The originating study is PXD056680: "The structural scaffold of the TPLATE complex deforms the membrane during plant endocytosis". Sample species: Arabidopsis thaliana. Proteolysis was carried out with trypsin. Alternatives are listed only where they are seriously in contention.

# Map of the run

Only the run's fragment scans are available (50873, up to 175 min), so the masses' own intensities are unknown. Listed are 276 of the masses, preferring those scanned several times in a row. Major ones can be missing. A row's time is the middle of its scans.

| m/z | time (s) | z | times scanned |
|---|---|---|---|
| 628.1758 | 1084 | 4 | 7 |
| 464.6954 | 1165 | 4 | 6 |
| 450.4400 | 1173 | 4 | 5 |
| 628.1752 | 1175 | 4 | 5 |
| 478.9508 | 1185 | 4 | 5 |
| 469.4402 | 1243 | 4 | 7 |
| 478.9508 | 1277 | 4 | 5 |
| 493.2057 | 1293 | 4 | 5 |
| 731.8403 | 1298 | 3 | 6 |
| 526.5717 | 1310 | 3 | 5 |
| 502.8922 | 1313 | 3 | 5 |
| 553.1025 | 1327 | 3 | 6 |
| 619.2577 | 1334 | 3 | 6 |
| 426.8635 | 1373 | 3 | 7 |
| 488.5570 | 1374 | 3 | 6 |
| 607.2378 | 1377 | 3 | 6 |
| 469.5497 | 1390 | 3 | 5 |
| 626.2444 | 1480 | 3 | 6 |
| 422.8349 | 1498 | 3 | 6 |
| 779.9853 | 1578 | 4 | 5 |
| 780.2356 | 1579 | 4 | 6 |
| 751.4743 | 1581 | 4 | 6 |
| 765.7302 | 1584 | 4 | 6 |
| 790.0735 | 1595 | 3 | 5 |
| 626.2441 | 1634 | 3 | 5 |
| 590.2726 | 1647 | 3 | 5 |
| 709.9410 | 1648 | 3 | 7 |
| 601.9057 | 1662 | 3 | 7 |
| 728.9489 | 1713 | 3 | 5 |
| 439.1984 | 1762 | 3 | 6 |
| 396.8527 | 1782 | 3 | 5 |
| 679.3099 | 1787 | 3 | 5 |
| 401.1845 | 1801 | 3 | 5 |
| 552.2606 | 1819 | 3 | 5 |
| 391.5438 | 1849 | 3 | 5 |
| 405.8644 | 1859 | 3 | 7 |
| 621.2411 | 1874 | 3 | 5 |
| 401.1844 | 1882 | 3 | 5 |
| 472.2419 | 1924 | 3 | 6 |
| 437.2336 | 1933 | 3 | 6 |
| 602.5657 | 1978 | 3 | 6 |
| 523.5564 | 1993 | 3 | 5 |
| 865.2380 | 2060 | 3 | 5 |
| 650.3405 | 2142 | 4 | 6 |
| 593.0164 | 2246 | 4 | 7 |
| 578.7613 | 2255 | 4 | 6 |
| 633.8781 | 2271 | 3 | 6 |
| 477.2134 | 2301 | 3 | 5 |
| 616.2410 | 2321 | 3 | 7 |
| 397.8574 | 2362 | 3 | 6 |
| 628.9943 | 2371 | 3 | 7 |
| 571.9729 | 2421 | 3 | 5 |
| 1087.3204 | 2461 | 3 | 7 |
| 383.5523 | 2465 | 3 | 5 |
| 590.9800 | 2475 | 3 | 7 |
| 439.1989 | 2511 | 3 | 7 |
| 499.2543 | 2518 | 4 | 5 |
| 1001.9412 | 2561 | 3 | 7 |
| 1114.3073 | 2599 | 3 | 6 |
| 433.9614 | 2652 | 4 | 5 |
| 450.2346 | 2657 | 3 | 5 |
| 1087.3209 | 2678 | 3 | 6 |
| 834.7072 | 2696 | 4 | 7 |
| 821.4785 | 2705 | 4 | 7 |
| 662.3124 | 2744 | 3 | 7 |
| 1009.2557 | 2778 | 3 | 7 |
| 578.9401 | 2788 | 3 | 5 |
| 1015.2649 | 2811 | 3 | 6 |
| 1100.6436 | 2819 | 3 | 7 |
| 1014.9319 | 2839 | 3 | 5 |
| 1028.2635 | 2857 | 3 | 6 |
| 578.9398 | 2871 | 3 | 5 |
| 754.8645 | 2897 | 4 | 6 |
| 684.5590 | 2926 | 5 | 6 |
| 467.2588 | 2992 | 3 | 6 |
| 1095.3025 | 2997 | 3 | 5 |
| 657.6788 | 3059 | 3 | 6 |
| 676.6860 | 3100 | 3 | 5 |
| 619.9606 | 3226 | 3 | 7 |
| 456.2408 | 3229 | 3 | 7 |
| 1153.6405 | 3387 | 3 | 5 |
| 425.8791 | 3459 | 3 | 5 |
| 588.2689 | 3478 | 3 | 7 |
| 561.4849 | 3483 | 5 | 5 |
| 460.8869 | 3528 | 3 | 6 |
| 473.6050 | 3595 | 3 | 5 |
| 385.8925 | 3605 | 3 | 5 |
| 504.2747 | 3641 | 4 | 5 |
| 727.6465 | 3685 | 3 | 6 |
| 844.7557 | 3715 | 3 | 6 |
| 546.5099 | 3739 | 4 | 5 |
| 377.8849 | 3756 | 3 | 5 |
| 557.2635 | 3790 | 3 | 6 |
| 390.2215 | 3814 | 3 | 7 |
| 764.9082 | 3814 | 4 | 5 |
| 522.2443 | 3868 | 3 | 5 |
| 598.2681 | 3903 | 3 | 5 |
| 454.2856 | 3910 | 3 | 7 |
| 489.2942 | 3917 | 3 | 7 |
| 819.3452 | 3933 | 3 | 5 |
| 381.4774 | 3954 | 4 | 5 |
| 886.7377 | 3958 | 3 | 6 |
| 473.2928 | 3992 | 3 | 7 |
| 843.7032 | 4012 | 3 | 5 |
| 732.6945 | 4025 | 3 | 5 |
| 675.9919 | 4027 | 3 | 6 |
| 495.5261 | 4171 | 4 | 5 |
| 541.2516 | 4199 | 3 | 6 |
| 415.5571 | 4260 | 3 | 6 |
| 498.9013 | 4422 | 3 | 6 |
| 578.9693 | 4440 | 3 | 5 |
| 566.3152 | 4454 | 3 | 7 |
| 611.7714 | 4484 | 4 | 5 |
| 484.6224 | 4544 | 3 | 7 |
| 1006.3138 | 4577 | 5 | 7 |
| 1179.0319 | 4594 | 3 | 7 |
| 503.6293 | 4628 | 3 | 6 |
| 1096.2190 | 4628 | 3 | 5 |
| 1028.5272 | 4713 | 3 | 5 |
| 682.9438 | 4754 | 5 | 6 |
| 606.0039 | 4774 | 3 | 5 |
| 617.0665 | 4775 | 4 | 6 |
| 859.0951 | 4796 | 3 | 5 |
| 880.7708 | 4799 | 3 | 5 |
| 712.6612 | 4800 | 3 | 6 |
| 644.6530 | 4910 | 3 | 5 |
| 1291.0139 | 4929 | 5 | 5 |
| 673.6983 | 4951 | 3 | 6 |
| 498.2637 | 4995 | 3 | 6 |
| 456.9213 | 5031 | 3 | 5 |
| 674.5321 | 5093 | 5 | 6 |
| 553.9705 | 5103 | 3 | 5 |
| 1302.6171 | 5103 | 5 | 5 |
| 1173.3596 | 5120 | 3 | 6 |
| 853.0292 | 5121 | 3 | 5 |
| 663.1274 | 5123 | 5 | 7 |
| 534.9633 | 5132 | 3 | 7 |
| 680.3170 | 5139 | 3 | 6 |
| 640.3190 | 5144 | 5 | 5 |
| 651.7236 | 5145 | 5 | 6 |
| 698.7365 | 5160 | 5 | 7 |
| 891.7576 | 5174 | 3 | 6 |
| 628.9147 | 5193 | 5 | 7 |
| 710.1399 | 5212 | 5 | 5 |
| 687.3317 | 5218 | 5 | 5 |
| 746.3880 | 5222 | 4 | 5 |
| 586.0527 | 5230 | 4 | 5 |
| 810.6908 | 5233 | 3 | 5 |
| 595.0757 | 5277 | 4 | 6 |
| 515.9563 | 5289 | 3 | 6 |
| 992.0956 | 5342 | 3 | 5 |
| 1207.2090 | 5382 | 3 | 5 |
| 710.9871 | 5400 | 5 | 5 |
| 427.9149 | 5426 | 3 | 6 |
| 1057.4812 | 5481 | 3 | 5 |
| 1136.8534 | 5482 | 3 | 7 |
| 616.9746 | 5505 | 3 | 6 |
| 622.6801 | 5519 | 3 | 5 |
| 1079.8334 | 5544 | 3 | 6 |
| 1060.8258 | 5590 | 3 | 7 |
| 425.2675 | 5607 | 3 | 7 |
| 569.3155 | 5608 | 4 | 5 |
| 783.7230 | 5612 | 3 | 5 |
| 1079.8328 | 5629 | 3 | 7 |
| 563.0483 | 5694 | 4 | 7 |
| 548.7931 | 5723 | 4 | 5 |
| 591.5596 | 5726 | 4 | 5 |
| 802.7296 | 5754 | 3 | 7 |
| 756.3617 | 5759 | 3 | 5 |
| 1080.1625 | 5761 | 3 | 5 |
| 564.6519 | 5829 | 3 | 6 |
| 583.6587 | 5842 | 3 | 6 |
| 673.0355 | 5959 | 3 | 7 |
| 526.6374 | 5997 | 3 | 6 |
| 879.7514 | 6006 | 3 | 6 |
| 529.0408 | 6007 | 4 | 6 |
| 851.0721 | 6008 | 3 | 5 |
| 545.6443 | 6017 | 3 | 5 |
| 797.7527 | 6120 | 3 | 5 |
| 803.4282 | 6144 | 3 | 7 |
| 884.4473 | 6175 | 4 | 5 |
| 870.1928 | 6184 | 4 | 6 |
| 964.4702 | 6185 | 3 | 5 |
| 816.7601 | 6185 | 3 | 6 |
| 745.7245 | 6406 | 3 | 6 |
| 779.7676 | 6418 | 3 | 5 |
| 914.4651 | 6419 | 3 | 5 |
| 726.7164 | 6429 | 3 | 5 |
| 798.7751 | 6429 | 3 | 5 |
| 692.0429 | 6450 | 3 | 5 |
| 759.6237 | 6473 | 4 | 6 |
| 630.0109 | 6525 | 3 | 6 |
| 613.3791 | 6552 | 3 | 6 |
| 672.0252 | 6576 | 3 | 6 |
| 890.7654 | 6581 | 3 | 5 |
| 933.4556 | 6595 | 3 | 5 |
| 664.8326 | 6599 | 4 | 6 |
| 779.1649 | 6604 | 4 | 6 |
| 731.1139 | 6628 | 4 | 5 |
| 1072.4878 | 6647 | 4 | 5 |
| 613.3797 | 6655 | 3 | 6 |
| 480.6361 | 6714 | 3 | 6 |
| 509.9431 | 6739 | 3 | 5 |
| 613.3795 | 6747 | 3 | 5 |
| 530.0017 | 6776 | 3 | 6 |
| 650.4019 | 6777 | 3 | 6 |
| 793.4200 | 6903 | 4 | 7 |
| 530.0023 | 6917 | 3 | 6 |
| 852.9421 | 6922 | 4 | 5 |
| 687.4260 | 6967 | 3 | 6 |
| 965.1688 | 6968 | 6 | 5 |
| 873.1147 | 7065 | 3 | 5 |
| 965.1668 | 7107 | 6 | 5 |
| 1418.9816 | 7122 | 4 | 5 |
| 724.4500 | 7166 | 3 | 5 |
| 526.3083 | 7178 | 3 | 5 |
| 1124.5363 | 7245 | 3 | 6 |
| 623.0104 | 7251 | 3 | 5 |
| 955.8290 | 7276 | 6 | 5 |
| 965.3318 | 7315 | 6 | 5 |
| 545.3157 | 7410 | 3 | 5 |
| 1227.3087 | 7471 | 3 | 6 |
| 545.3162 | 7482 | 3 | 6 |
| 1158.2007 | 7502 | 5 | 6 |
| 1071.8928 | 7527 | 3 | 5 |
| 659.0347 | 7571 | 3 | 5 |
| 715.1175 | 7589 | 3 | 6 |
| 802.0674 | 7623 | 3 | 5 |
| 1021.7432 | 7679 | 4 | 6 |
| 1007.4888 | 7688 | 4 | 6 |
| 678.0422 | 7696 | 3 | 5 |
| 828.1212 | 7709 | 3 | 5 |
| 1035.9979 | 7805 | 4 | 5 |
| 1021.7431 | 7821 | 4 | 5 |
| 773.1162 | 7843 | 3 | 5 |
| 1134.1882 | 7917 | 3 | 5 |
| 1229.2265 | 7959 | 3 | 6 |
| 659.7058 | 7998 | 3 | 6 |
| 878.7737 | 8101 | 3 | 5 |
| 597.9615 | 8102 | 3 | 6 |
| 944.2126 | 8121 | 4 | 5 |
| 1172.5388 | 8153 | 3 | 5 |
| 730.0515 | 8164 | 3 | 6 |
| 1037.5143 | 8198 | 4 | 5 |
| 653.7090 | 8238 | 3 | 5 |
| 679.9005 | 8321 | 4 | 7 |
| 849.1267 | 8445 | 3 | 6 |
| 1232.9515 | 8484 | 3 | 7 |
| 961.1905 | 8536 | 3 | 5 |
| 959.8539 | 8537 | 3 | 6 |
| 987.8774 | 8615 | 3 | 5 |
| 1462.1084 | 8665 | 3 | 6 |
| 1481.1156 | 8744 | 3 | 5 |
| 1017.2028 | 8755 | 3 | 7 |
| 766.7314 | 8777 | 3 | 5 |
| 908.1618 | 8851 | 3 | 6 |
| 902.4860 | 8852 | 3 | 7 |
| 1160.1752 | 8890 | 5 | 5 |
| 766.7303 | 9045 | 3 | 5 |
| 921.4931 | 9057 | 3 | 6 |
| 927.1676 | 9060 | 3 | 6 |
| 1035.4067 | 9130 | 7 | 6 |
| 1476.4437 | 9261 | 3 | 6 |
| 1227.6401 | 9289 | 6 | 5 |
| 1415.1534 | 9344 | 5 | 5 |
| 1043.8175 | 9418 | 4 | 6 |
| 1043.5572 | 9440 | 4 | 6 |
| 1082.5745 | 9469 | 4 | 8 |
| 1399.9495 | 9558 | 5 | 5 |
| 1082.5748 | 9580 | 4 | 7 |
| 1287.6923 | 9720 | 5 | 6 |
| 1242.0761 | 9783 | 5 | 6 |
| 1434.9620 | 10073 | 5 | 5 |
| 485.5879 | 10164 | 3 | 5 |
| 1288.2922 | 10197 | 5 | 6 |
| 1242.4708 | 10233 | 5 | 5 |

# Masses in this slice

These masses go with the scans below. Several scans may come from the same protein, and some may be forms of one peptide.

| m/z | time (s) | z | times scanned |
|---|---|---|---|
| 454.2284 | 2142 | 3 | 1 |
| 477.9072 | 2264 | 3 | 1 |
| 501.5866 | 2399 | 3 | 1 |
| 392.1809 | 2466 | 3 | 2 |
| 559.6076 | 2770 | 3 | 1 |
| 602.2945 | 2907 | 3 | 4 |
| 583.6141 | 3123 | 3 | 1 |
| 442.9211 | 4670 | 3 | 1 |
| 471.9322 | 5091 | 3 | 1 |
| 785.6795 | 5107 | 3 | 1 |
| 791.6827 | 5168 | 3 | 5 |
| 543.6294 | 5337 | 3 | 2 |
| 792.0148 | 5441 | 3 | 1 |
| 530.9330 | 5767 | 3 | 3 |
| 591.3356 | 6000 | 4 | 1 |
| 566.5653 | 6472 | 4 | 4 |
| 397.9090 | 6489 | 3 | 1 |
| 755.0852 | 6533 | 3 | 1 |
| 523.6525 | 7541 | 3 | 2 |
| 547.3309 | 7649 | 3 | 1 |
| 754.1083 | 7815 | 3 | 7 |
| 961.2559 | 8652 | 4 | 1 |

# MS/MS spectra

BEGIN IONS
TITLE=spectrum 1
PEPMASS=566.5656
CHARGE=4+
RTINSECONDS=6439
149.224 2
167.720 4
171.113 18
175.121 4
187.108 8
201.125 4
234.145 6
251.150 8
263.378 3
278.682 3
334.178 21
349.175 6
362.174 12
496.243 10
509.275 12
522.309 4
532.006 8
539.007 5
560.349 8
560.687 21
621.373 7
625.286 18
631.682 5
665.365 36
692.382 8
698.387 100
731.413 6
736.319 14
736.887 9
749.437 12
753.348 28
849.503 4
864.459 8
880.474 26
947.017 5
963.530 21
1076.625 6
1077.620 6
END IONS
Putative peptide: AVVTNLH[Carbamidomethyl]LLDLHMQVSLFR (confidence 0.45); or AVVTNLHLLDLH[Carbamidomethyl]MQVSLFR (confidence 0.15); or AVVTNLHLLD[Carbamidomethyl]LHMQVSLFR (confidence 0.05)
Source protein: Protein TPLATE (TPLATE, F4J8D3), if the peptide is right
Assigned peaks (best match):
* 171.113 = b2
* 175.121 = y1
* 187.108 = VS internal
* 201.125 = VT internal
* 251.150 = LH internal
* 509.275 = y8^2
* 522.309 = y4
* 621.373 = y5
* 631.682 = y15^3
* 665.365 = y16^3
* 698.387 = y17^3
* 731.413 = y18^3
* 749.437 = y6
* 880.474 = y7
* 947.017 = y15^2

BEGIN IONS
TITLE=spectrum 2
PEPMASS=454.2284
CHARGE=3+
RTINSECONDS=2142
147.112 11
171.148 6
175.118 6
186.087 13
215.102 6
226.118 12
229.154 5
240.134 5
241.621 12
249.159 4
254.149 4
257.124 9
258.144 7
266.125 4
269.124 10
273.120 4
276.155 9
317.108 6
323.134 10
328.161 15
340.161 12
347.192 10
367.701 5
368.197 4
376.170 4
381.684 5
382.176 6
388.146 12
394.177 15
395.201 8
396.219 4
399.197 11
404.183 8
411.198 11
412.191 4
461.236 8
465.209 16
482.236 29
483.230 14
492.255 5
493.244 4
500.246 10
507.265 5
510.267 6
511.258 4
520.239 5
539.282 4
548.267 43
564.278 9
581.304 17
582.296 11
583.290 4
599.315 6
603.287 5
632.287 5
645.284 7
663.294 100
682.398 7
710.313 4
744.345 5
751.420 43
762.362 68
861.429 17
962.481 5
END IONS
Putative peptide: AAANATVVDSNAEK (confidence 0.99)
Source protein: Protein TPLATE (TPLATE, F4J8D3)
Assigned peaks:
* 147.112 = y1
* 186.087 = AN internal
* 215.102 = VD internal
* 257.124 = AAN internal
* 258.144 = y2-18
* 266.125 = y5-17^2
* 273.120 = SNA internal
* 276.155 = y2
* 317.108 = DSN internal
* 328.161 = b4
* 347.192 = y3
* 381.684 = y7^2
* 382.176 = b5-17
* 388.146 = DSNA internal
* 399.197 = b5
* 461.236 = y4
* 482.236 = b6-18
* 500.246 = b6
* 548.267 = y5
* 581.304 = b7-18
* 599.315 = b7
* 645.284 = y6-18
* 663.294 = y6
* 744.345 = y7-18
* 762.362 = y7
* 861.429 = y8
* 962.481 = y9

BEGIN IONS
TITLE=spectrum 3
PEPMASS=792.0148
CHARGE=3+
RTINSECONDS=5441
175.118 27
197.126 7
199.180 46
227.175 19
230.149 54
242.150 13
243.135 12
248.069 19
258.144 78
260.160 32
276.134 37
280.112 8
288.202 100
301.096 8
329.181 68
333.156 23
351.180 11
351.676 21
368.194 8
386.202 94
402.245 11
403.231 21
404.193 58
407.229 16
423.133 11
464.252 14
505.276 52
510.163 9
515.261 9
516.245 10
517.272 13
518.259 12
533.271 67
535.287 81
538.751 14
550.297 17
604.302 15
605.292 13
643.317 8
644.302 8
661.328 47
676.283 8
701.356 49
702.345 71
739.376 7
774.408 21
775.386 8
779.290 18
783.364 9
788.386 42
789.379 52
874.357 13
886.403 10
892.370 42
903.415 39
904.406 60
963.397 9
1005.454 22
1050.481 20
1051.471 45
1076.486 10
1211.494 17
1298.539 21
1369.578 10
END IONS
Putative peptide: LISDC[Carbamidomethyl]SSEIASC[Carbamidomethyl]FDSPSDN[Deamidated]LR (confidence 0.98)
Source protein: Protein TPLATE (TPLATE, F4J8D3)
Assigned peaks:
* 175.118 = y1
* 199.180 = a2
* 227.175 = b2
* 243.135 = EI internal
* 248.069 = C[Carbamidomethyl]S internal
* 288.202 = y2
* 351.676 = y6^2
* 386.202 = y3-17
* 403.231 = y3
* 423.133 = C[Carbamidomethyl]FD internal
* 510.163 = SC[Carbamidomethyl]FD internal
* 518.259 = y4
* 605.292 = y5
* 676.283 = y12-18^2
* 702.345 = y6
* 789.379 = y7
* 874.357 = b8-18
* 886.403 = y8-18
* 892.370 = b8
* 904.406 = y8
* 1005.454 = b9
* 1051.471 = y9
* 1076.486 = b10
* 1211.494 = y10
* 1298.539 = y11
* 1369.578 = y12

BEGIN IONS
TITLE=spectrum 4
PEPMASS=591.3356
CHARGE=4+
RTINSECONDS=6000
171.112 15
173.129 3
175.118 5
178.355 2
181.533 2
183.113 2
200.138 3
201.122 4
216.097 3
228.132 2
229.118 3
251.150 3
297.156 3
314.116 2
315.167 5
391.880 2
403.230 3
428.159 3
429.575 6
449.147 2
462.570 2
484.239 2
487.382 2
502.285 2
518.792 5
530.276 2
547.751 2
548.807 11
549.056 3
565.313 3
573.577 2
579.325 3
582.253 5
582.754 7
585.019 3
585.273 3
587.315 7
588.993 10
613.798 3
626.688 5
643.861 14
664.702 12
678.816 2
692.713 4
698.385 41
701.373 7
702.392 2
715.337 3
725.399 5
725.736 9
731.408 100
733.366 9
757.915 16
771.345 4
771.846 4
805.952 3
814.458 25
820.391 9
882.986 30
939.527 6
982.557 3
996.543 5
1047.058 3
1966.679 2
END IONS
Putative peptide: AVVTNLHLLDLHMQVSLFRR (confidence 0.99)
Source protein: Protein TPLATE (TPLATE, F4J8D3)
Assigned peaks:
* 171.112 = b2
* 173.129 = VT-28 internal
* 175.118 = y1
* 183.113 = VT-18 internal
* 200.138 = NL-28 internal
* 201.122 = VT internal
* 216.097 = TN internal
* 228.132 = NL internal
* 229.118 = LD internal
* 251.150 = LH internal
* 297.156 = VTN-18 internal
* 315.167 = VTN internal
* 391.880 = y9^3
* 429.575 = y10^3
* 518.792 = y8^2
* 548.807 = y18^4
* 549.056 = y18^4+i
* 573.577 = y19^4
* 587.315 = y9^2
* 588.993 = y14^3
* 626.688 = y15^3
* 643.861 = y10^2
* 664.702 = y16^3
* 698.385 = y17^3
* 701.373 = y11^2
* 731.408 = y18^3
* 757.915 = y12^2
* 814.458 = y13^2
* 882.986 = y14^2
* 939.527 = y15^2
* 996.543 = y16^2

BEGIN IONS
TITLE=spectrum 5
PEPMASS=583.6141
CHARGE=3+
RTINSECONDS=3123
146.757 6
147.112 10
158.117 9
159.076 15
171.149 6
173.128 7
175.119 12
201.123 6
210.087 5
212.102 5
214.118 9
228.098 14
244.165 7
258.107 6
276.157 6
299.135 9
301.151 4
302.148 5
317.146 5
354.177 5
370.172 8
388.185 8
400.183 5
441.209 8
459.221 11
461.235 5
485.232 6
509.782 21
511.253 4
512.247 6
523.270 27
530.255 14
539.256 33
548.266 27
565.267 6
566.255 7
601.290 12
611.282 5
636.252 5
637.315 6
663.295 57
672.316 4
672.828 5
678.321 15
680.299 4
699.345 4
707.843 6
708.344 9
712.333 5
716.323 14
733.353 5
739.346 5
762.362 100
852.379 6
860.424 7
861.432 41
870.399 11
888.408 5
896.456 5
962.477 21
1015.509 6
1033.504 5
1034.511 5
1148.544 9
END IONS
Compared with scan 2, the neutral mass is about 388.16 Da heavier. The peaks in common include scan 2's y1, y2, y4, y5, y6, y7, y8 and y9. Moved by the same mass: scan 2's b4 to 716.323 (b9 here), b6 to 888.408 (b11 here).
Putative peptide: ASSAAAAAN[Deamidated]ATVVDSNAEK (confidence 0.99)
Source protein: Protein TPLATE (TPLATE, F4J8D3)
Assigned peaks:
* 147.112 = y1
* 159.076 = b2
* 173.128 = TV-28 internal
* 201.123 = TV internal
* 214.118 = AAA internal
* 228.098 = b3-18
* 258.107 = AAN[Deamidated] internal
* 276.157 = y2
* 299.135 = b4-18
* 301.151 = SAAA internal
* 317.146 = b4
* 370.172 = b5-18
* 388.185 = b5
* 441.209 = b6-18
* 459.221 = b6
* 461.235 = y4
* 512.247 = b7-18
* 530.255 = b7
* 548.266 = y5
* 566.255 = y11-17^2
* 601.290 = b8
* 663.295 = y6
* 672.316 = y14-18^2
* 672.828 = y14-17^2
* 707.843 = y15-18^2
* 708.344 = y15-17^2
* 716.323 = b9
* 762.362 = y7
* 861.432 = y8
* 870.399 = b11-18
* 888.408 = b11
* 962.477 = y9
* 1015.509 = y10-18
* 1033.504 = y10
* 1034.511 = y10+i
* 1148.544 = y11

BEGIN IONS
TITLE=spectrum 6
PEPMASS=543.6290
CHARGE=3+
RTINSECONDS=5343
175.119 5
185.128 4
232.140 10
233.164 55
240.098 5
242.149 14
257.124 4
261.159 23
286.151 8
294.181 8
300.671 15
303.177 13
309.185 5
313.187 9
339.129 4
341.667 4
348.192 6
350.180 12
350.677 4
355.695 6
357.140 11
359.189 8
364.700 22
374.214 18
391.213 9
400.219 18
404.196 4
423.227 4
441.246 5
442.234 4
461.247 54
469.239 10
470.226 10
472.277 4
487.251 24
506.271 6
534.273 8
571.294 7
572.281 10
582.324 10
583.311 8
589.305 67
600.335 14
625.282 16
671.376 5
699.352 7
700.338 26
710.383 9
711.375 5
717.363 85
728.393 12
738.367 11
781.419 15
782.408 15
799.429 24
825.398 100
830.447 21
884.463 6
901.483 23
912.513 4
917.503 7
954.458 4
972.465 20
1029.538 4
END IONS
Putative peptide: QSSALLQALQQSAAGR (confidence 0.99)
Source protein: Protein TPLATE (TPLATE, F4J8D3)
Assigned peaks:
* 175.119 = y1
* 185.128 = AL internal
* 232.140 = y2
* 242.149 = LQ internal
* 257.124 = QQ internal
* 286.151 = y3-17
* 303.177 = y3
* 313.187 = LQA internal
* 350.180 = y7-18^2
* 357.140 = b4-17
* 359.189 = y7^2
* 374.214 = y4
* 441.246 = QALQ internal
* 461.247 = y5
* 469.239 = b5-18
* 470.226 = b5-17
* 487.251 = b5
* 506.271 = y10-18^2
* 571.294 = y6-18
* 572.281 = y6-17
* 582.324 = b6-18
* 583.311 = b6-17
* 589.305 = y6
* 600.335 = b6
* 699.352 = y7-18
* 700.338 = y7-17
* 710.383 = b7-18
* 717.363 = y7
* 728.393 = b7
* 781.419 = b8-18
* 782.408 = b8-17
* 799.429 = b8
* 830.447 = y8
* 884.463 = y9-17
* 901.483 = y9
* 912.513 = b9
* 1029.538 = y10

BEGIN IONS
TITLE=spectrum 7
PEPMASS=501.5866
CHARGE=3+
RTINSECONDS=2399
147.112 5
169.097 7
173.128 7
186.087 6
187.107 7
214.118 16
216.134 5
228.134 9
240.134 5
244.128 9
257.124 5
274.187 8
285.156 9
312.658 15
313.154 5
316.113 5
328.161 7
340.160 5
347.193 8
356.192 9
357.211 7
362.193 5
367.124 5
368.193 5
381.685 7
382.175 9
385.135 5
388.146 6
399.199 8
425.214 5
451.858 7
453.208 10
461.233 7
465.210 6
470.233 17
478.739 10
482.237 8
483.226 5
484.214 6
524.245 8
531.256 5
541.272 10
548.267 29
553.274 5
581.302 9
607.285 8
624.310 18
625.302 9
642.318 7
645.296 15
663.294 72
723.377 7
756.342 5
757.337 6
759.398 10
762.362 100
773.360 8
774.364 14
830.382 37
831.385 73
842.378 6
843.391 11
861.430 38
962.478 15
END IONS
Relative to scan 2, this peptide measures about 142.07 Da heavier. The peaks in common include that scan's y3, y4, y5, y6, y7, y7^2, y8 and y9. Shifted by that mass: scan 2's b4 to 470.233 (b6 here), b5 to 541.272 (b7 here), b6 to 642.318 (b8 here).
Putative peptide: AAAAANATVVDSNAEK (confidence 0.99)
Source protein: Protein TPLATE (TPLATE, F4J8D3)
Assigned peaks:
* 147.112 = y1
* 186.087 = AN internal
* 214.118 = b3
* 257.124 = AAN internal
* 285.156 = b4
* 328.161 = AAAN internal
* 347.193 = y3
* 356.192 = b5
* 381.685 = y7^2
* 388.146 = DSNA internal
* 453.208 = b6-17
* 461.233 = y4
* 470.233 = b6
* 524.245 = b7-17
* 541.272 = b7
* 548.267 = y5
* 624.310 = b8-18
* 642.318 = b8
* 663.294 = y6
* 723.377 = b9-18
* 762.362 = y7
* 861.430 = y8
* 962.478 = y9

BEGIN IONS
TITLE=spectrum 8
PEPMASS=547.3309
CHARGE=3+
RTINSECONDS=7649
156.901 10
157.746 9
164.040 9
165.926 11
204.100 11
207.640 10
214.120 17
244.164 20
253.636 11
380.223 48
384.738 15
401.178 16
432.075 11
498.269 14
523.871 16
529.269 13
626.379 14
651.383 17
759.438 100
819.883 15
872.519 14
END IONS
Putative peptide: AAAVSILAALPAFSLPK (confidence 0.90)
Source protein: Protein TPLATE (TPLATE, F4J8D3)
Assigned peaks:
* 214.120 = b3
* 244.164 = y2
* 380.223 = y7^2
* 626.379 = b7
* 759.438 = y7
* 872.519 = y8

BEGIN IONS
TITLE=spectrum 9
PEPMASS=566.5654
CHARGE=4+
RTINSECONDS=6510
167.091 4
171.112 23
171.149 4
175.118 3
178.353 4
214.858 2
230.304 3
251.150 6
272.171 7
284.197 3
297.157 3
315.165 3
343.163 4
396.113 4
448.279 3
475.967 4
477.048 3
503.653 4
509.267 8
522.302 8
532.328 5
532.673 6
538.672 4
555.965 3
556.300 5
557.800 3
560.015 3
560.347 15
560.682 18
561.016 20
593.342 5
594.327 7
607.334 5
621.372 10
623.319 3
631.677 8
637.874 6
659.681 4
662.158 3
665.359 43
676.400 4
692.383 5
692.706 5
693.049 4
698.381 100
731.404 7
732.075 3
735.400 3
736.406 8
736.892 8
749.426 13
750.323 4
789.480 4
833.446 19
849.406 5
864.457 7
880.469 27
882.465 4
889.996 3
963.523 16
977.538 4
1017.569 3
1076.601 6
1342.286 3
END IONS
Compared with scan 4, this peptide measures about 99.08 Da lighter. The peaks in common include scan 4's b2 and y1. Shifted by that mass, divided by the ion's charge: scan 4's y14^2 to 833.446 (y13^2 here), y14^3 to 555.965 (y13^3 here), y15^2 to 889.996 (y14^2 here), y16^3 to 631.677 (y15^3 here), y17^3 to 665.359 (y16^3 here).
Putative peptide: AVVTNLH[Carbamidomethyl]LLDLHMQVSLFR (confidence 0.70)
Source protein: Protein TPLATE (TPLATE, F4J8D3), if the peptide is right
Assigned peaks:
* 171.112 = b2
* 175.118 = y1
* 251.150 = LH internal
* 297.157 = VTN-18 internal
* 315.165 = VTN internal
* 509.267 = y8^2
* 522.302 = y4
* 555.965 = y13^3
* 556.300 = y13^3+i
* 621.372 = y5
* 623.319 = y10^2
* 631.677 = y15^3
* 665.359 = y16^3
* 692.383 = b12^2
* 698.381 = y17^3
* 731.404 = y18^3
* 736.406 = y12^2
* 749.426 = y6
* 833.446 = y13^2
* 880.469 = y7
* 889.996 = y14^2

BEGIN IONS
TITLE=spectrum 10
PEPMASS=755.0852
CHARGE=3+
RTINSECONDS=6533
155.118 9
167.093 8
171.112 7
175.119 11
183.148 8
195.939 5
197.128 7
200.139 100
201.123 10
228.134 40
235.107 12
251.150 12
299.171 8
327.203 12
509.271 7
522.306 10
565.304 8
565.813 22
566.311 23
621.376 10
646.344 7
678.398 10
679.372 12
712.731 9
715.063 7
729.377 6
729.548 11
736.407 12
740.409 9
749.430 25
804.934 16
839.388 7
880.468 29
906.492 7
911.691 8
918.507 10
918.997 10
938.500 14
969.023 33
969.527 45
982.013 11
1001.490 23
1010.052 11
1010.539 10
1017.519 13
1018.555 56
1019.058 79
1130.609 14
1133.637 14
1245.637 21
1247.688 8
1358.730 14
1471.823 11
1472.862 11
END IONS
Putative peptide: [Carbamidomethyl]-AVVTNLHLLDLHMQVSLFR (confidence 0.70)
Source protein: Protein TPLATE (TPLATE, F4J8D3), if the peptide is right
Assigned peaks:
* 175.119 = y1
* 200.139 = a2
* 201.123 = VT internal
* 228.134 = b2
* 251.150 = LH internal
* 327.203 = b3
* 509.271 = y8^2
* 522.306 = y4
* 565.813 = y9^2
* 566.311 = y9^2+i
* 621.376 = y5
* 679.372 = y17^3
* 736.407 = y12^2
* 749.430 = y6
* 804.934 = y13^2
* 880.468 = y7
* 906.492 = b16-17^2
* 918.507 = y15^2
* 969.023 = y16^2
* 969.527 = y16^2+i
* 1010.052 = y17-17^2
* 1017.519 = y8
* 1018.555 = y17^2
* 1019.058 = y17^2+i
* 1130.609 = y9
* 1133.637 = b10
* 1245.637 = y10
* 1358.730 = y11
* 1471.823 = y12

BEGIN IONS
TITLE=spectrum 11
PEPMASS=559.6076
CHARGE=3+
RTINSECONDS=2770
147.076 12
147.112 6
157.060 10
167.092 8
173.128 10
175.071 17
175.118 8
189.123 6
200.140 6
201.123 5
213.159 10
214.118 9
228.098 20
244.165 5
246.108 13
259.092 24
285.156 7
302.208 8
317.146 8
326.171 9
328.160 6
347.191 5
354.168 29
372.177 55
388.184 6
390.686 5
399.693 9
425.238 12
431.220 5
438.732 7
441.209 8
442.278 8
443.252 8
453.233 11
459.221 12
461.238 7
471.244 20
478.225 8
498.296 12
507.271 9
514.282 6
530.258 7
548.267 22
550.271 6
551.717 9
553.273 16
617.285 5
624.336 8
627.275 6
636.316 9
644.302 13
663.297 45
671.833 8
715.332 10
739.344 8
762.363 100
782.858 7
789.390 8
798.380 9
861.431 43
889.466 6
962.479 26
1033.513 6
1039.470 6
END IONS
Relative to scan 7, the neutral mass is about 174.06 Da heavier. The peaks in common include that scan's y1, y3, y4, y5, y6, y7, y8 and y9. Shifted by that mass: scan 7's b3 to 388.184 (b5 here), b4 to 459.221 (b6 here), b5 to 530.258 (b7 here), b6 to 644.302 (b8 here), b7 to 715.332 (b9 here).
Putative peptide: SSAAAAANATVVDSNAEK (confidence 0.99)
Source protein: Protein TPLATE (TPLATE, F4J8D3)
Assigned peaks:
* 147.076 = a2
* 147.112 = y1
* 157.060 = b2-18
* 173.128 = TV-28 internal
* 175.071 = b2
* 201.123 = TV internal
* 214.118 = AAA internal
* 228.098 = b3-18
* 246.108 = b3
* 285.156 = AAAA internal
* 317.146 = b4
* 328.160 = AAAN internal
* 347.191 = y3
* 388.184 = b5
* 431.220 = y8^2
* 441.209 = b6-18
* 459.221 = b6
* 461.238 = y4
* 530.258 = b7
* 548.267 = y5
* 627.275 = b8-17
* 636.316 = y13-18^2
* 644.302 = b8
* 663.297 = y6
* 671.833 = y14-18^2
* 715.332 = b9
* 762.363 = y7
* 798.380 = b10-18
* 861.431 = y8
* 962.479 = y9
* 1033.513 = y10

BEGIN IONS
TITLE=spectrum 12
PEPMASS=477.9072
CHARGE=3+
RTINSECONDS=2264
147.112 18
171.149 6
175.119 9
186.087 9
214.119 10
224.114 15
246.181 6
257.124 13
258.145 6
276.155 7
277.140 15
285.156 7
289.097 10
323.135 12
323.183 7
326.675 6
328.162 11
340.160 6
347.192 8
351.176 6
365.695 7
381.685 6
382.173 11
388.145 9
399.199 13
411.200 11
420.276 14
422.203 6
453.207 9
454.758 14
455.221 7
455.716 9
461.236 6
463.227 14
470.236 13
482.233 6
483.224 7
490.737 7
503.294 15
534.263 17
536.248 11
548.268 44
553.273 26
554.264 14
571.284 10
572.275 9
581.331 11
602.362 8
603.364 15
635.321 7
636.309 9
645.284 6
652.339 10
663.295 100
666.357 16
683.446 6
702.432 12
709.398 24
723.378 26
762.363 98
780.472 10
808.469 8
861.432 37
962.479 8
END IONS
Compared with scan 2, this peptide measures about 71.04 Da heavier. Shared peaks include that scan's y3, y4, y5, y6, y7, y7^2, y8 and y9. Shifted by that mass: that scan's b4 to 399.199 (b5 here), b5 to 470.236 (b6 here), b6 to 571.284 (b7 here).
Putative peptide: AAAANATVVDSNAEK (confidence 0.99)
Source protein: Protein TPLATE (TPLATE, F4J8D3)
Assigned peaks:
* 147.112 = y1
* 186.087 = AN internal
* 214.119 = b3
* 257.124 = AAN internal
* 258.145 = y2-18
* 276.155 = y2
* 285.156 = b4
* 328.162 = AAAN internal
* 347.192 = y3
* 381.685 = y7^2
* 382.173 = b5-17
* 388.145 = DSNA internal
* 399.199 = b5
* 453.207 = b6-17
* 461.236 = y4
* 470.236 = b6
* 548.268 = y5
* 553.273 = b7-18
* 571.284 = b7
* 636.309 = y13-18^2
* 645.284 = y6-18
* 652.339 = b8-18
* 663.295 = y6
* 762.363 = y7
* 861.432 = y8
* 962.479 = y9

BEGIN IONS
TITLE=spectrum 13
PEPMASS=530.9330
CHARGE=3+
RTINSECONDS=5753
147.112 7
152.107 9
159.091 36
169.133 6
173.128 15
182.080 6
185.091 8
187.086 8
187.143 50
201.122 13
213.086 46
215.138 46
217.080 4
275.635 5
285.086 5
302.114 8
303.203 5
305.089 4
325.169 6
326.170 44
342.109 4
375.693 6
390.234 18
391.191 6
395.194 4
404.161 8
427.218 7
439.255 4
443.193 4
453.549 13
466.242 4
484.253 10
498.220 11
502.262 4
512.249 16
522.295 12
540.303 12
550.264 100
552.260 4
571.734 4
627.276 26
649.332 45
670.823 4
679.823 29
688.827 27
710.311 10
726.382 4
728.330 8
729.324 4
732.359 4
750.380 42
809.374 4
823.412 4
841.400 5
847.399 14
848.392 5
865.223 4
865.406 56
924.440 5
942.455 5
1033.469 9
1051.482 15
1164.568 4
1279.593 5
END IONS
Putative peptide: LTPDLWDTVC[Carbamidomethyl]SGVK (confidence 0.99)
Source protein: Protein TPLATE (TPLATE, F4J8D3)
Assigned peaks:
* 147.112 = y1
* 152.107 = y3^2
* 159.091 = Imm-W
* 173.128 = TV-28 internal
* 185.091 = PD-28 internal
* 187.143 = a2
* 201.122 = TV internal
* 213.086 = PD internal
* 215.138 = b2
* 217.080 = DT internal
* 275.635 = y5^2
* 302.114 = WD internal
* 303.203 = y3
* 305.089 = C[Carbamidomethyl]SG internal
* 325.169 = y6^2
* 326.170 = PDL internal
* 375.693 = y7^2
* 390.234 = y4
* 404.161 = VC[Carbamidomethyl]SG internal
* 427.218 = b4
* 512.249 = PDLW internal
* 522.295 = b5-18
* 540.303 = b5
* 550.264 = y5
* 627.276 = PDLWD internal
* 649.332 = y6
* 679.823 = y12-18^2
* 688.827 = y12^2
* 726.382 = b6
* 750.380 = y7
* 841.400 = b7
* 847.399 = y8-18
* 865.406 = y8
* 924.440 = b8-18
* 942.455 = b8
* 1033.469 = y9-18
* 1051.482 = y9
* 1164.568 = y10
* 1279.593 = y11

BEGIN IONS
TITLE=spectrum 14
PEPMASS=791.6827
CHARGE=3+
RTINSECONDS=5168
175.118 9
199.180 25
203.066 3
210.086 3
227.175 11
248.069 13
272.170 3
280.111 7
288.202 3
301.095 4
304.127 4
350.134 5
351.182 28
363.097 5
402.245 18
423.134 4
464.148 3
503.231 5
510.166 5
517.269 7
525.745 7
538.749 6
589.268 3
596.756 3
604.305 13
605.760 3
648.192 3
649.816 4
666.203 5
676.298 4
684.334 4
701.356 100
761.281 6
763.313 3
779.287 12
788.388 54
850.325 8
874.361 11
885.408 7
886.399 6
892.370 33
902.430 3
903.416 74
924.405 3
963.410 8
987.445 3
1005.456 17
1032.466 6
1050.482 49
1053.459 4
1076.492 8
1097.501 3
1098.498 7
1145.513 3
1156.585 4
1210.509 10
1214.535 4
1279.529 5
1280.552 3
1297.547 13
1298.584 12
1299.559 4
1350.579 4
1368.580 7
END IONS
Relative to scan 3, the neutral mass is about 1.00 Da lighter. Shared peaks include that scan's b2, b8, b9, b10, y1 and y2. Moved by the same mass, divided by the ion's charge: scan 3's y3 to 402.245, y4 to 517.269, y5 to 604.305, y6 to 701.356, y6^2 to 351.182.
Putative peptide: LISDC[Carbamidomethyl]SSEIASC[Carbamidomethyl]FDSPSDNLR (confidence 0.99)
Source protein: Protein TPLATE (TPLATE, F4J8D3)
Assigned peaks:
* 175.118 = y1
* 199.180 = a2
* 203.066 = SD internal
* 227.175 = b2
* 248.069 = C[Carbamidomethyl]S internal
* 288.202 = y2
* 350.134 = FDS internal
* 351.182 = y6^2
* 363.097 = SDC[Carbamidomethyl] internal
* 402.245 = y3
* 423.134 = C[Carbamidomethyl]FD internal
* 510.166 = SC[Carbamidomethyl]FD internal
* 517.269 = y4
* 525.745 = y9^2
* 589.268 = b5
* 596.756 = y10-18^2
* 604.305 = y5
* 605.760 = y10^2
* 676.298 = b6
* 684.334 = y6-17
* 701.356 = y6
* 788.388 = y7
* 874.361 = b8-18
* 885.408 = y8-18
* 892.370 = b8
* 903.416 = y8
* 987.445 = b9-18
* 1005.456 = b9
* 1032.466 = y9-18
* 1050.482 = y9
* 1076.492 = b10
* 1145.513 = b11-18
* 1210.509 = y10
* 1279.529 = y11-18
* 1297.547 = y11
* 1350.579 = y12-18
* 1368.580 = y12

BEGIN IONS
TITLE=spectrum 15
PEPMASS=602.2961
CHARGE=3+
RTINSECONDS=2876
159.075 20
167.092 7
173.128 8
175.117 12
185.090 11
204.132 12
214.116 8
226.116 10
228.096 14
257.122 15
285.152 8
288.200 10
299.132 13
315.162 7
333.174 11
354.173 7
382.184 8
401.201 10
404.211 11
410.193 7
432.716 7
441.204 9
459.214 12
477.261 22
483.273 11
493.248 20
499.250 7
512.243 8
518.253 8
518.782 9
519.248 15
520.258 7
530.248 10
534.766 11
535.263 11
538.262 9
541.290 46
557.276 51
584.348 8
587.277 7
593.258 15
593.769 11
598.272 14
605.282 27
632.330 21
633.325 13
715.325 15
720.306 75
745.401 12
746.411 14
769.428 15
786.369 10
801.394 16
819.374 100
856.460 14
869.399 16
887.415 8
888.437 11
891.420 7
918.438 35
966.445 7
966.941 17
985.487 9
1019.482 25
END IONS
Putative peptide: ASSAAAAANATVVDSNAE[Carbamidomethyl]K (confidence 0.35); or ASSAAAAANATVVDSNAEK[Carbamidomethyl] (confidence 0.35)
Source protein: Protein TPLATE (TPLATE, F4J8D3), if the peptide is right
Assigned peaks (best match):
* 159.075 = b2
* 167.092 = y2^2
* 214.116 = AAA internal
* 228.096 = b3-18
* 257.122 = AAN internal
* 285.152 = AAAA internal
* 299.132 = b4-18
* 315.162 = y2-18
* 333.174 = y2
* 401.201 = VVDS internal
* 404.211 = y3
* 410.193 = y7^2
* 441.204 = b6-18
* 459.214 = b6
* 512.243 = b7-18
* 518.253 = y4
* 530.248 = b7
* 587.277 = y5-18
* 605.282 = y5
* 715.325 = b9
* 720.306 = y6
* 786.369 = b10
* 819.374 = y7
* 869.399 = b11-18
* 887.415 = b11
* 918.438 = y8
* 1019.482 = y9

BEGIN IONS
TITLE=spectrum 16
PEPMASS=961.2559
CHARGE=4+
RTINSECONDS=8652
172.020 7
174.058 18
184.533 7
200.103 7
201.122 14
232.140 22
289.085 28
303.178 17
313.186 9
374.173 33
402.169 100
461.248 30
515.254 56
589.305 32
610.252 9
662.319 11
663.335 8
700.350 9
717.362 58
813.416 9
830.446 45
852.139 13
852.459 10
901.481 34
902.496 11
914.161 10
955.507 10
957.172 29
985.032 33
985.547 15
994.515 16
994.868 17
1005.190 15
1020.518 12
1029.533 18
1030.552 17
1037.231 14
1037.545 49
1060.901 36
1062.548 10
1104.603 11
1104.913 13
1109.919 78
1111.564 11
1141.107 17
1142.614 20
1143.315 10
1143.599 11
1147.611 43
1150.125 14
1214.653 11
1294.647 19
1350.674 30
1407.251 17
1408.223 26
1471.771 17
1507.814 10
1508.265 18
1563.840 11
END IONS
Against scan 6, this peptide measures about 2213.13 Da heavier. Recurring here: scan 6's y2, y3, y5, y6, y7, y8, y9 and y10.
Putative peptide: [Acetyl]-MDILFAQIQADLRSNDALRQSSALLQALQQSAAGR (confidence 0.99)
Source protein: Protein TPLATE (TPLATE, F4J8D3)
Assigned peaks:
* 174.058 = b1
* 200.103 = AQ internal
* 232.140 = y2
* 289.085 = b2
* 303.178 = y3
* 313.186 = AQI internal
* 374.173 = a3
* 402.169 = b3
* 461.248 = y5
* 515.254 = b4
* 589.305 = y6
* 662.319 = b5
* 700.350 = y7-17
* 717.362 = y7
* 813.416 = y8-17
* 830.446 = y8
* 852.139 = y24^3
* 901.481 = y9
* 914.161 = y26^3
* 985.032 = y19^2
* 994.515 = y28^3
* 1020.518 = b18-18^2
* 1029.533 = y10
* 1037.231 = y29^3
* 1060.901 = y30^3
* 1109.919 = y31^3
* 1142.614 = y11
* 1147.611 = y32^3
* 1350.674 = b24^2
* 1407.251 = b25^2

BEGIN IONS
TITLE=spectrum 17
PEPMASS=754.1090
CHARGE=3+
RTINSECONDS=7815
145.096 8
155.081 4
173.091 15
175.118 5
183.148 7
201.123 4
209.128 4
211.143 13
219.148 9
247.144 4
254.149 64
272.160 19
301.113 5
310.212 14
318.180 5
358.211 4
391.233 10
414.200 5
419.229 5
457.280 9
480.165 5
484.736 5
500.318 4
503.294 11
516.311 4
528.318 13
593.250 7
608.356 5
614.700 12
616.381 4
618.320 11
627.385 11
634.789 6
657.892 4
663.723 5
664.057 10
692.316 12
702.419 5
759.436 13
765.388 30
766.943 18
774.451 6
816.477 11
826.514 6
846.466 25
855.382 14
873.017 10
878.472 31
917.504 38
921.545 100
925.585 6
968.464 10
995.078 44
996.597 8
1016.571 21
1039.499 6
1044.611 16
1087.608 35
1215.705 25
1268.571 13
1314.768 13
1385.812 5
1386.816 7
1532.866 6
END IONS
Putative peptide: ATVFPLVFAVKAVASGSVEVIR (confidence 0.99)
Source protein: Protein TPLATE (TPLATE, F4J8D3)
Assigned peaks:
* 145.096 = a2
* 155.081 = b2-18
* 173.091 = b2
* 175.118 = y1
* 183.148 = PL-28 internal
* 201.123 = TV internal
* 211.143 = PL internal
* 219.148 = VF-28 internal
* 247.144 = VF internal
* 254.149 = b3-18
* 272.160 = b3
* 310.212 = PLV internal
* 318.180 = VFA internal
* 358.211 = FPL internal
* 391.233 = a4
* 419.229 = b4
* 457.280 = VFPL internal
* 516.311 = y4
* 528.318 = PLVFA internal
* 608.356 = y12^2
* 627.385 = PLVFAV internal
* 657.892 = y13^2
* 663.723 = y19^3
* 664.057 = y19^3+i
* 702.419 = y6
* 759.436 = y7
* 766.943 = y15^2
* 816.477 = y16^2
* 846.466 = y8
* 917.504 = y9
* 921.545 = y18^2
* 995.078 = y19^2
* 1016.571 = y10
* 1044.611 = y20^2
* 1087.608 = y11
* 1215.705 = y12
* 1314.768 = y13
* 1385.812 = y14
* 1386.816 = y14+i
* 1532.866 = y15

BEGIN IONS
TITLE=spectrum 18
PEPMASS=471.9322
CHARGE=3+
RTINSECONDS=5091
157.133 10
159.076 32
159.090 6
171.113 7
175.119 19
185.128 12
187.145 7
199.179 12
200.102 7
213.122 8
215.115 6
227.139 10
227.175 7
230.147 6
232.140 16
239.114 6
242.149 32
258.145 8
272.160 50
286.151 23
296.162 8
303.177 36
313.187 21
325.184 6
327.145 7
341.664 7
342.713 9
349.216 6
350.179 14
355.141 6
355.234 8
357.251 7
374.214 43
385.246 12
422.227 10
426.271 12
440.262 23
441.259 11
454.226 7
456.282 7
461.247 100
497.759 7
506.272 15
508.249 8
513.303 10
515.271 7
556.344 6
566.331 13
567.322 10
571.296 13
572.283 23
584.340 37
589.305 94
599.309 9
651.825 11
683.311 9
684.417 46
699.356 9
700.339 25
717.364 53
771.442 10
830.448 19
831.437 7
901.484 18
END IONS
Compared with scan 6, this peptide measures about 215.09 Da lighter. Shared peaks include that scan's y2, y3, y4, y5, y6, y7, y8 and y9. Moved by the same mass: that scan's b5 to 272.160 (b3 here), b6 to 385.246 (b4 here), b7 to 513.303 (b5 here), b8 to 584.340 (b6 here).
Putative peptide: SALLQALQQSAAGR (confidence 0.99)
Source protein: Protein TPLATE (TPLATE, F4J8D3)
Assigned peaks:
* 157.133 = AL-28 internal
* 159.076 = b2
* 175.119 = y1
* 185.128 = AL internal
* 199.179 = LL-28 internal
* 200.102 = QA internal
* 215.115 = y2-17
* 227.175 = LL internal
* 232.140 = y2
* 242.149 = LQ internal
* 272.160 = b3
* 286.151 = y3-17
* 303.177 = y3
* 313.187 = LQA internal
* 350.179 = y7-18^2
* 355.234 = LLQ internal
* 357.251 = a4
* 374.214 = y4
* 385.246 = b4
* 426.271 = ALLQ internal
* 461.247 = y5
* 506.272 = y10-18^2
* 513.303 = b5
* 515.271 = y10^2
* 556.344 = a6
* 566.331 = b6-18
* 571.296 = y6-18
* 572.283 = y6-17
* 584.340 = b6
* 589.305 = y6
* 699.356 = y7-18
* 700.339 = y7-17
* 717.364 = y7
* 830.448 = y8
* 901.484 = y9

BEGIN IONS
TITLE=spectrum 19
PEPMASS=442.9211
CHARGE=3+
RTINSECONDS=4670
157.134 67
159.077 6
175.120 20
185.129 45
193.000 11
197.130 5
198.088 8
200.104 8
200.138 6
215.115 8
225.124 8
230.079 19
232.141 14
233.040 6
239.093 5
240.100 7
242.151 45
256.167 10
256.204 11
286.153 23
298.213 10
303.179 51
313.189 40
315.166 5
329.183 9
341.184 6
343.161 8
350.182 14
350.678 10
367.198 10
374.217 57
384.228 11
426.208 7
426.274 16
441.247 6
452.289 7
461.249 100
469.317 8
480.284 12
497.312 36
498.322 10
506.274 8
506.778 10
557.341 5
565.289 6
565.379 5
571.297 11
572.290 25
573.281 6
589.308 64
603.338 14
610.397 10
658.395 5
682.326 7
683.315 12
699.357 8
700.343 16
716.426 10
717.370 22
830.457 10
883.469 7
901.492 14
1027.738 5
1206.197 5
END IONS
Against scan 18, this peptide measures about 87.03 Da lighter. Recurring here: scan 18's y2, y3, y4, y5, y6, y7, y8 and y9. Shifted by that mass: that scan's b3 to 185.129 (b2 here), b4 to 298.213 (b3 here), b5 to 426.274 (b4 here), b6 to 497.312 (b5 here).
Putative peptide: ALLQALQQSAAGR (confidence 0.99)
Source protein: Protein TPLATE (TPLATE, F4J8D3)
Assigned peaks:
* 157.134 = a2
* 159.077 = SA internal
* 175.120 = y1
* 185.129 = b2
* 200.104 = QA internal
* 215.115 = y2-17
* 232.141 = y2
* 242.151 = LQ internal
* 286.153 = y3-17
* 298.213 = b3
* 303.179 = y3
* 313.189 = LQA internal
* 350.182 = y7-18^2
* 350.678 = y7-17^2
* 374.217 = y4
* 426.274 = b4
* 441.247 = QALQ internal
* 461.249 = y5
* 469.317 = a5
* 480.284 = b5-17
* 497.312 = b5
* 506.274 = y10-18^2
* 506.778 = y10-18^2+i
* 571.297 = y6-18
* 572.290 = y6-17
* 589.308 = y6
* 610.397 = b6
* 699.357 = y7-18
* 700.343 = y7-17
* 717.370 = y7
* 830.457 = y8
* 883.469 = y9-18
* 901.492 = y9

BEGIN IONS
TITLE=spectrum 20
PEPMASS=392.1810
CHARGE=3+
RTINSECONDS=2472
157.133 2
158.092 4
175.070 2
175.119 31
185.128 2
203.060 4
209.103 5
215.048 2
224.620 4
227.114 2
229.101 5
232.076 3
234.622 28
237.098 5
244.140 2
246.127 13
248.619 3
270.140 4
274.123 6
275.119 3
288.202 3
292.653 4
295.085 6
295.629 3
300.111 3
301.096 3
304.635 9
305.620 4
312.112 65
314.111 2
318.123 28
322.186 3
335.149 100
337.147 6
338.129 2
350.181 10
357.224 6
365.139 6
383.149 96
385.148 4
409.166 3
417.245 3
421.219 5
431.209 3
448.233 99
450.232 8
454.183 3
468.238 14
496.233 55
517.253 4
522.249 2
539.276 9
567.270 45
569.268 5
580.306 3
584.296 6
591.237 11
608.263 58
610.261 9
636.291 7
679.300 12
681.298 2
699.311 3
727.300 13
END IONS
Putative peptide: [Carbamyl]-MHALAC[Carbamidomethyl]IC[Carbamidomethyl]R (confidence 0.80)
Source protein: Protein TPLATE (TPLATE, F4J8D3), if the peptide is right
Assigned peaks:
* 157.133 = AL-28 internal
* 158.092 = y1-17
* 175.119 = y1
* 185.128 = AL internal
* 209.103 = HA internal
* 224.620 = y3^2
* 232.076 = AC[Carbamidomethyl] internal
* 246.127 = C[Carbamidomethyl]I-28 internal
* 248.619 = b4^2
* 274.123 = C[Carbamidomethyl]I internal
* 304.635 = y4^2
* 312.112 = b2
* 318.123 = y2-17
* 322.186 = HAL internal
* 335.149 = y2
* 365.139 = b3-18
* 383.149 = b3
* 431.209 = y3-17
* 448.233 = y3
* 468.238 = a4
* 496.233 = b4
* 539.276 = a5
* 567.270 = b5
* 591.237 = y4-17
* 608.263 = y4
* 679.300 = y5
* 727.300 = b6

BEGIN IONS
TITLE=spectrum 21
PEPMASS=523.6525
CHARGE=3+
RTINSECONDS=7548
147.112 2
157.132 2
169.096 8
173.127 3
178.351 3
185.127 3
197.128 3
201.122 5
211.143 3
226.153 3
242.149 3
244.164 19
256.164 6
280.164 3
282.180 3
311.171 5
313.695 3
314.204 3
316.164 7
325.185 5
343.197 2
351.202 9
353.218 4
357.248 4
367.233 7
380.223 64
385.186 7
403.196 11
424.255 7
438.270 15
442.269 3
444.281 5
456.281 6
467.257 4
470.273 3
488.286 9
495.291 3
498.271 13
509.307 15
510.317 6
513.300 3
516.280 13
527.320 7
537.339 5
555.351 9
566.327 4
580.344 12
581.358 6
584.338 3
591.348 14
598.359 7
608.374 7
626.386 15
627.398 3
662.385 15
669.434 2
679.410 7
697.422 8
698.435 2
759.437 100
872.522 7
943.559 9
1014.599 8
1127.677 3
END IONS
Compared with scan 8, the neutral mass is about 71.04 Da lighter. Recurring here: that scan's y2, y7, y7^2 and y8. Shifted by that mass: that scan's b7 to 555.351 (b6 here).
Putative peptide: AAVSILAALPAFSLPK (confidence 0.99)
Source protein: Protein TPLATE (TPLATE, F4J8D3)
Assigned peaks:
* 147.112 = y1
* 157.132 = LA-28 internal
* 169.096 = PA internal
* 173.127 = SI-28 internal
* 185.127 = LA internal
* 201.122 = SI internal
* 211.143 = LP internal
* 226.153 = y2-18
* 242.149 = b3
* 244.164 = y2
* 256.164 = LAA internal
* 282.180 = ALP internal
* 311.171 = b4-18
* 314.204 = SIL internal
* 316.164 = PAF internal
* 353.218 = AALP internal
* 357.248 = y3
* 380.223 = y7^2
* 403.196 = PAFS internal
* 424.255 = b5-18
* 442.269 = b5
* 444.281 = y4
* 516.280 = PAFSL internal
* 537.339 = b6-18
* 555.351 = b6
* 591.348 = y5
* 608.374 = b7-18
* 626.386 = b7
* 662.385 = y6
* 679.410 = b8-18
* 697.422 = b8
* 759.437 = y7
* 872.522 = y8
* 943.559 = y9
* 1014.599 = y10
* 1127.677 = y11

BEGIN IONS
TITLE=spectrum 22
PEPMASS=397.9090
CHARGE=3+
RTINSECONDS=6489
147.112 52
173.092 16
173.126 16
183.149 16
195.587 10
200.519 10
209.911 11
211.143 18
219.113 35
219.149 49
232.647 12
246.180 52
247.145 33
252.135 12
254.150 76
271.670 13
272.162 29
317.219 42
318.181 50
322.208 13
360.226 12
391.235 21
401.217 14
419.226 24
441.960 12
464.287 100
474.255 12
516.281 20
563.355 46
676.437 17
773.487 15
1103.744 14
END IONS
Against scan 17, this peptide measures about 1068.60 Da lighter. The peaks in common include scan 17's b2, b3 and b4. Moved by the same mass, divided by the ion's charge: scan 17's y14 to 317.219 (y3 here), y15^2 to 232.647 (y4^2 here).
Putative peptide: ATVFPLVFAVK (confidence 0.99)
Source protein: Protein TPLATE (TPLATE, F4J8D3)
Assigned peaks:
* 147.112 = y1
* 173.092 = b2
* 183.149 = PL-28 internal
* 211.143 = PL internal
* 219.113 = FA internal
* 219.149 = VF-28 internal
* 232.647 = y4^2
* 246.180 = y2
* 247.145 = VF internal
* 254.150 = b3-18
* 272.162 = b3
* 317.219 = y3
* 318.181 = VFA internal
* 360.226 = LVF internal
* 391.235 = a4
* 401.217 = b4-18
* 419.226 = b4
* 464.287 = y4
* 516.281 = b5
* 563.355 = y5
* 676.437 = y6
* 773.487 = y7

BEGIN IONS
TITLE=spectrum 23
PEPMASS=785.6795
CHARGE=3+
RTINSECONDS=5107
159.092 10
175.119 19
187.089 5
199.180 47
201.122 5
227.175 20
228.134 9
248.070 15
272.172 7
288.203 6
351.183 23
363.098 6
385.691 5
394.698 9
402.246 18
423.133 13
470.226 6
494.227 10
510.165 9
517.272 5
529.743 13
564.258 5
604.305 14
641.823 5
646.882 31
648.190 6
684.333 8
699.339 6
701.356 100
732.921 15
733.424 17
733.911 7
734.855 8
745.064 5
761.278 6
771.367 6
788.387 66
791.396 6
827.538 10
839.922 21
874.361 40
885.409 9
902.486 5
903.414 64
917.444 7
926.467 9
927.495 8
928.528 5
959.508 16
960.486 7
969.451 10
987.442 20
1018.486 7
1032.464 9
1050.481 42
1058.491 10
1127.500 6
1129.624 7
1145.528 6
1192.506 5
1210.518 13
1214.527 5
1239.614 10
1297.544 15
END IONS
Putative peptide: LISD[Dehydrated]C[Carbamidomethyl]SSEIASC[Carbamidomethyl]FDSPSDNLR (confidence 0.35); or LISDC[Carbamidomethyl]SS[Dehydrated]EIASC[Carbamidomethyl]FDSPSDNLR (confidence 0.15); or LISDC[Carbamidomethyl]S[Dehydrated]SEIASC[Carbamidomethyl]FDSPSDNLR (confidence 0.15); or LIS[Dehydrated]DC[Carbamidomethyl]SSEIASC[Carbamidomethyl]FDSPSDNLR (confidence 0.15)
Source protein: Protein TPLATE (TPLATE, F4J8D3), if the peptide is right
Assigned peaks (best match):
* 175.119 = y1
* 199.180 = a2
* 201.122 = IS internal
* 227.175 = b2
* 228.134 = NL internal
* 248.070 = C[Carbamidomethyl]S internal
* 288.203 = y2
* 351.183 = y6^2
* 385.691 = y7-18^2
* 394.698 = y7^2
* 402.246 = y3
* 423.133 = C[Carbamidomethyl]FD internal
* 510.165 = SC[Carbamidomethyl]FD internal
* 517.272 = y4
* 604.305 = y5
* 684.333 = y6-17
* 701.356 = y6
* 771.367 = y7-17
* 788.387 = y7
* 874.361 = b8
* 885.409 = y8-18
* 903.414 = y8
* 987.442 = b9
* 1032.464 = y9-18
* 1050.481 = y9
* 1058.491 = b10
* 1127.500 = b11-18
* 1192.506 = y10-18
* 1210.518 = y10
* 1297.544 = y11

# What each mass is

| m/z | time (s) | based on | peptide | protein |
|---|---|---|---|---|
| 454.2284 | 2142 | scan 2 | AAANATVVDSNAEK | TPLATE |
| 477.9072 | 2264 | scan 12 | AAAANATVVDSNAEK | TPLATE |
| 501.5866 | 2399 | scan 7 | AAAAANATVVDSNAEK | TPLATE |
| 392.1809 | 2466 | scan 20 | [Carbamyl]-MHALAC[Carbamidomethyl]IC[Carbamidomethyl]R (uncertain) | TPLATE, if the peptide is right |
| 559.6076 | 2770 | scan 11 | SSAAAAANATVVDSNAEK | TPLATE |
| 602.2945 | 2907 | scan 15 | ASSAAAAANATVVDSNAE[Carbamidomethyl]K (only a guess) | TPLATE, if the peptide is right |
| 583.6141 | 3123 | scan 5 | ASSAAAAAN[Deamidated]ATVVDSNAEK | TPLATE |
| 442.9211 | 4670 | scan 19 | ALLQALQQSAAGR | TPLATE |
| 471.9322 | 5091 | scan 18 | SALLQALQQSAAGR | TPLATE |
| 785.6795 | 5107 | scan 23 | LISD[Dehydrated]C[Carbamidomethyl]SSEIASC[Carbamidomethyl]FDSPSDNLR (only a guess) | TPLATE, if the peptide is right |
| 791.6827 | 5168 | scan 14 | LISDC[Carbamidomethyl]SSEIASC[Carbamidomethyl]FDSPSDNLR | TPLATE |
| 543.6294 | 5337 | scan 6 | QSSALLQALQQSAAGR | TPLATE |
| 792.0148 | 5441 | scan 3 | LISDC[Carbamidomethyl]SSEIASC[Carbamidomethyl]FDSPSDN[Deamidated]LR | TPLATE |
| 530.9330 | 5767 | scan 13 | LTPDLWDTVC[Carbamidomethyl]SGVK | TPLATE |
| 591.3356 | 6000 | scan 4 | AVVTNLHLLDLHMQVSLFRR | TPLATE |
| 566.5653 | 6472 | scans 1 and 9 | AVVTNLH[Carbamidomethyl]LLDLHMQVSLFR (uncertain) | TPLATE, if the peptide is right |
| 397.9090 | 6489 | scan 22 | ATVFPLVFAVK | TPLATE |
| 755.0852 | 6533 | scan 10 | [Carbamidomethyl]-AVVTNLHLLDLHMQVSLFR (uncertain) | TPLATE, if the peptide is right |
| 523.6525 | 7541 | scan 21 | AAVSILAALPAFSLPK | TPLATE |
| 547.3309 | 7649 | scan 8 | AAAVSILAALPAFSLPK | TPLATE |
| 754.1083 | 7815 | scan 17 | ATVFPLVFAVKAVASGSVEVIR | TPLATE |
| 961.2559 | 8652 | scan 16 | [Acetyl]-MDILFAQIQADLRSNDALRQSSALLQALQQSAAGR | TPLATE |

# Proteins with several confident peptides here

- Scans 2, 3, 4, 5, 6, 7, 8, 11, 12, 13, 14, 16, 17, 18, 19, 21 and 22: 16 peptides of Protein TPLATE (TPLATE, F4J8D3). These scans cover residues 1-35, 70-83, 95-132, 250-271, 276-294 and 365-384 of its 1176 residues. Scans 1, 9, 10, 15, 20 and 23 may belong here too.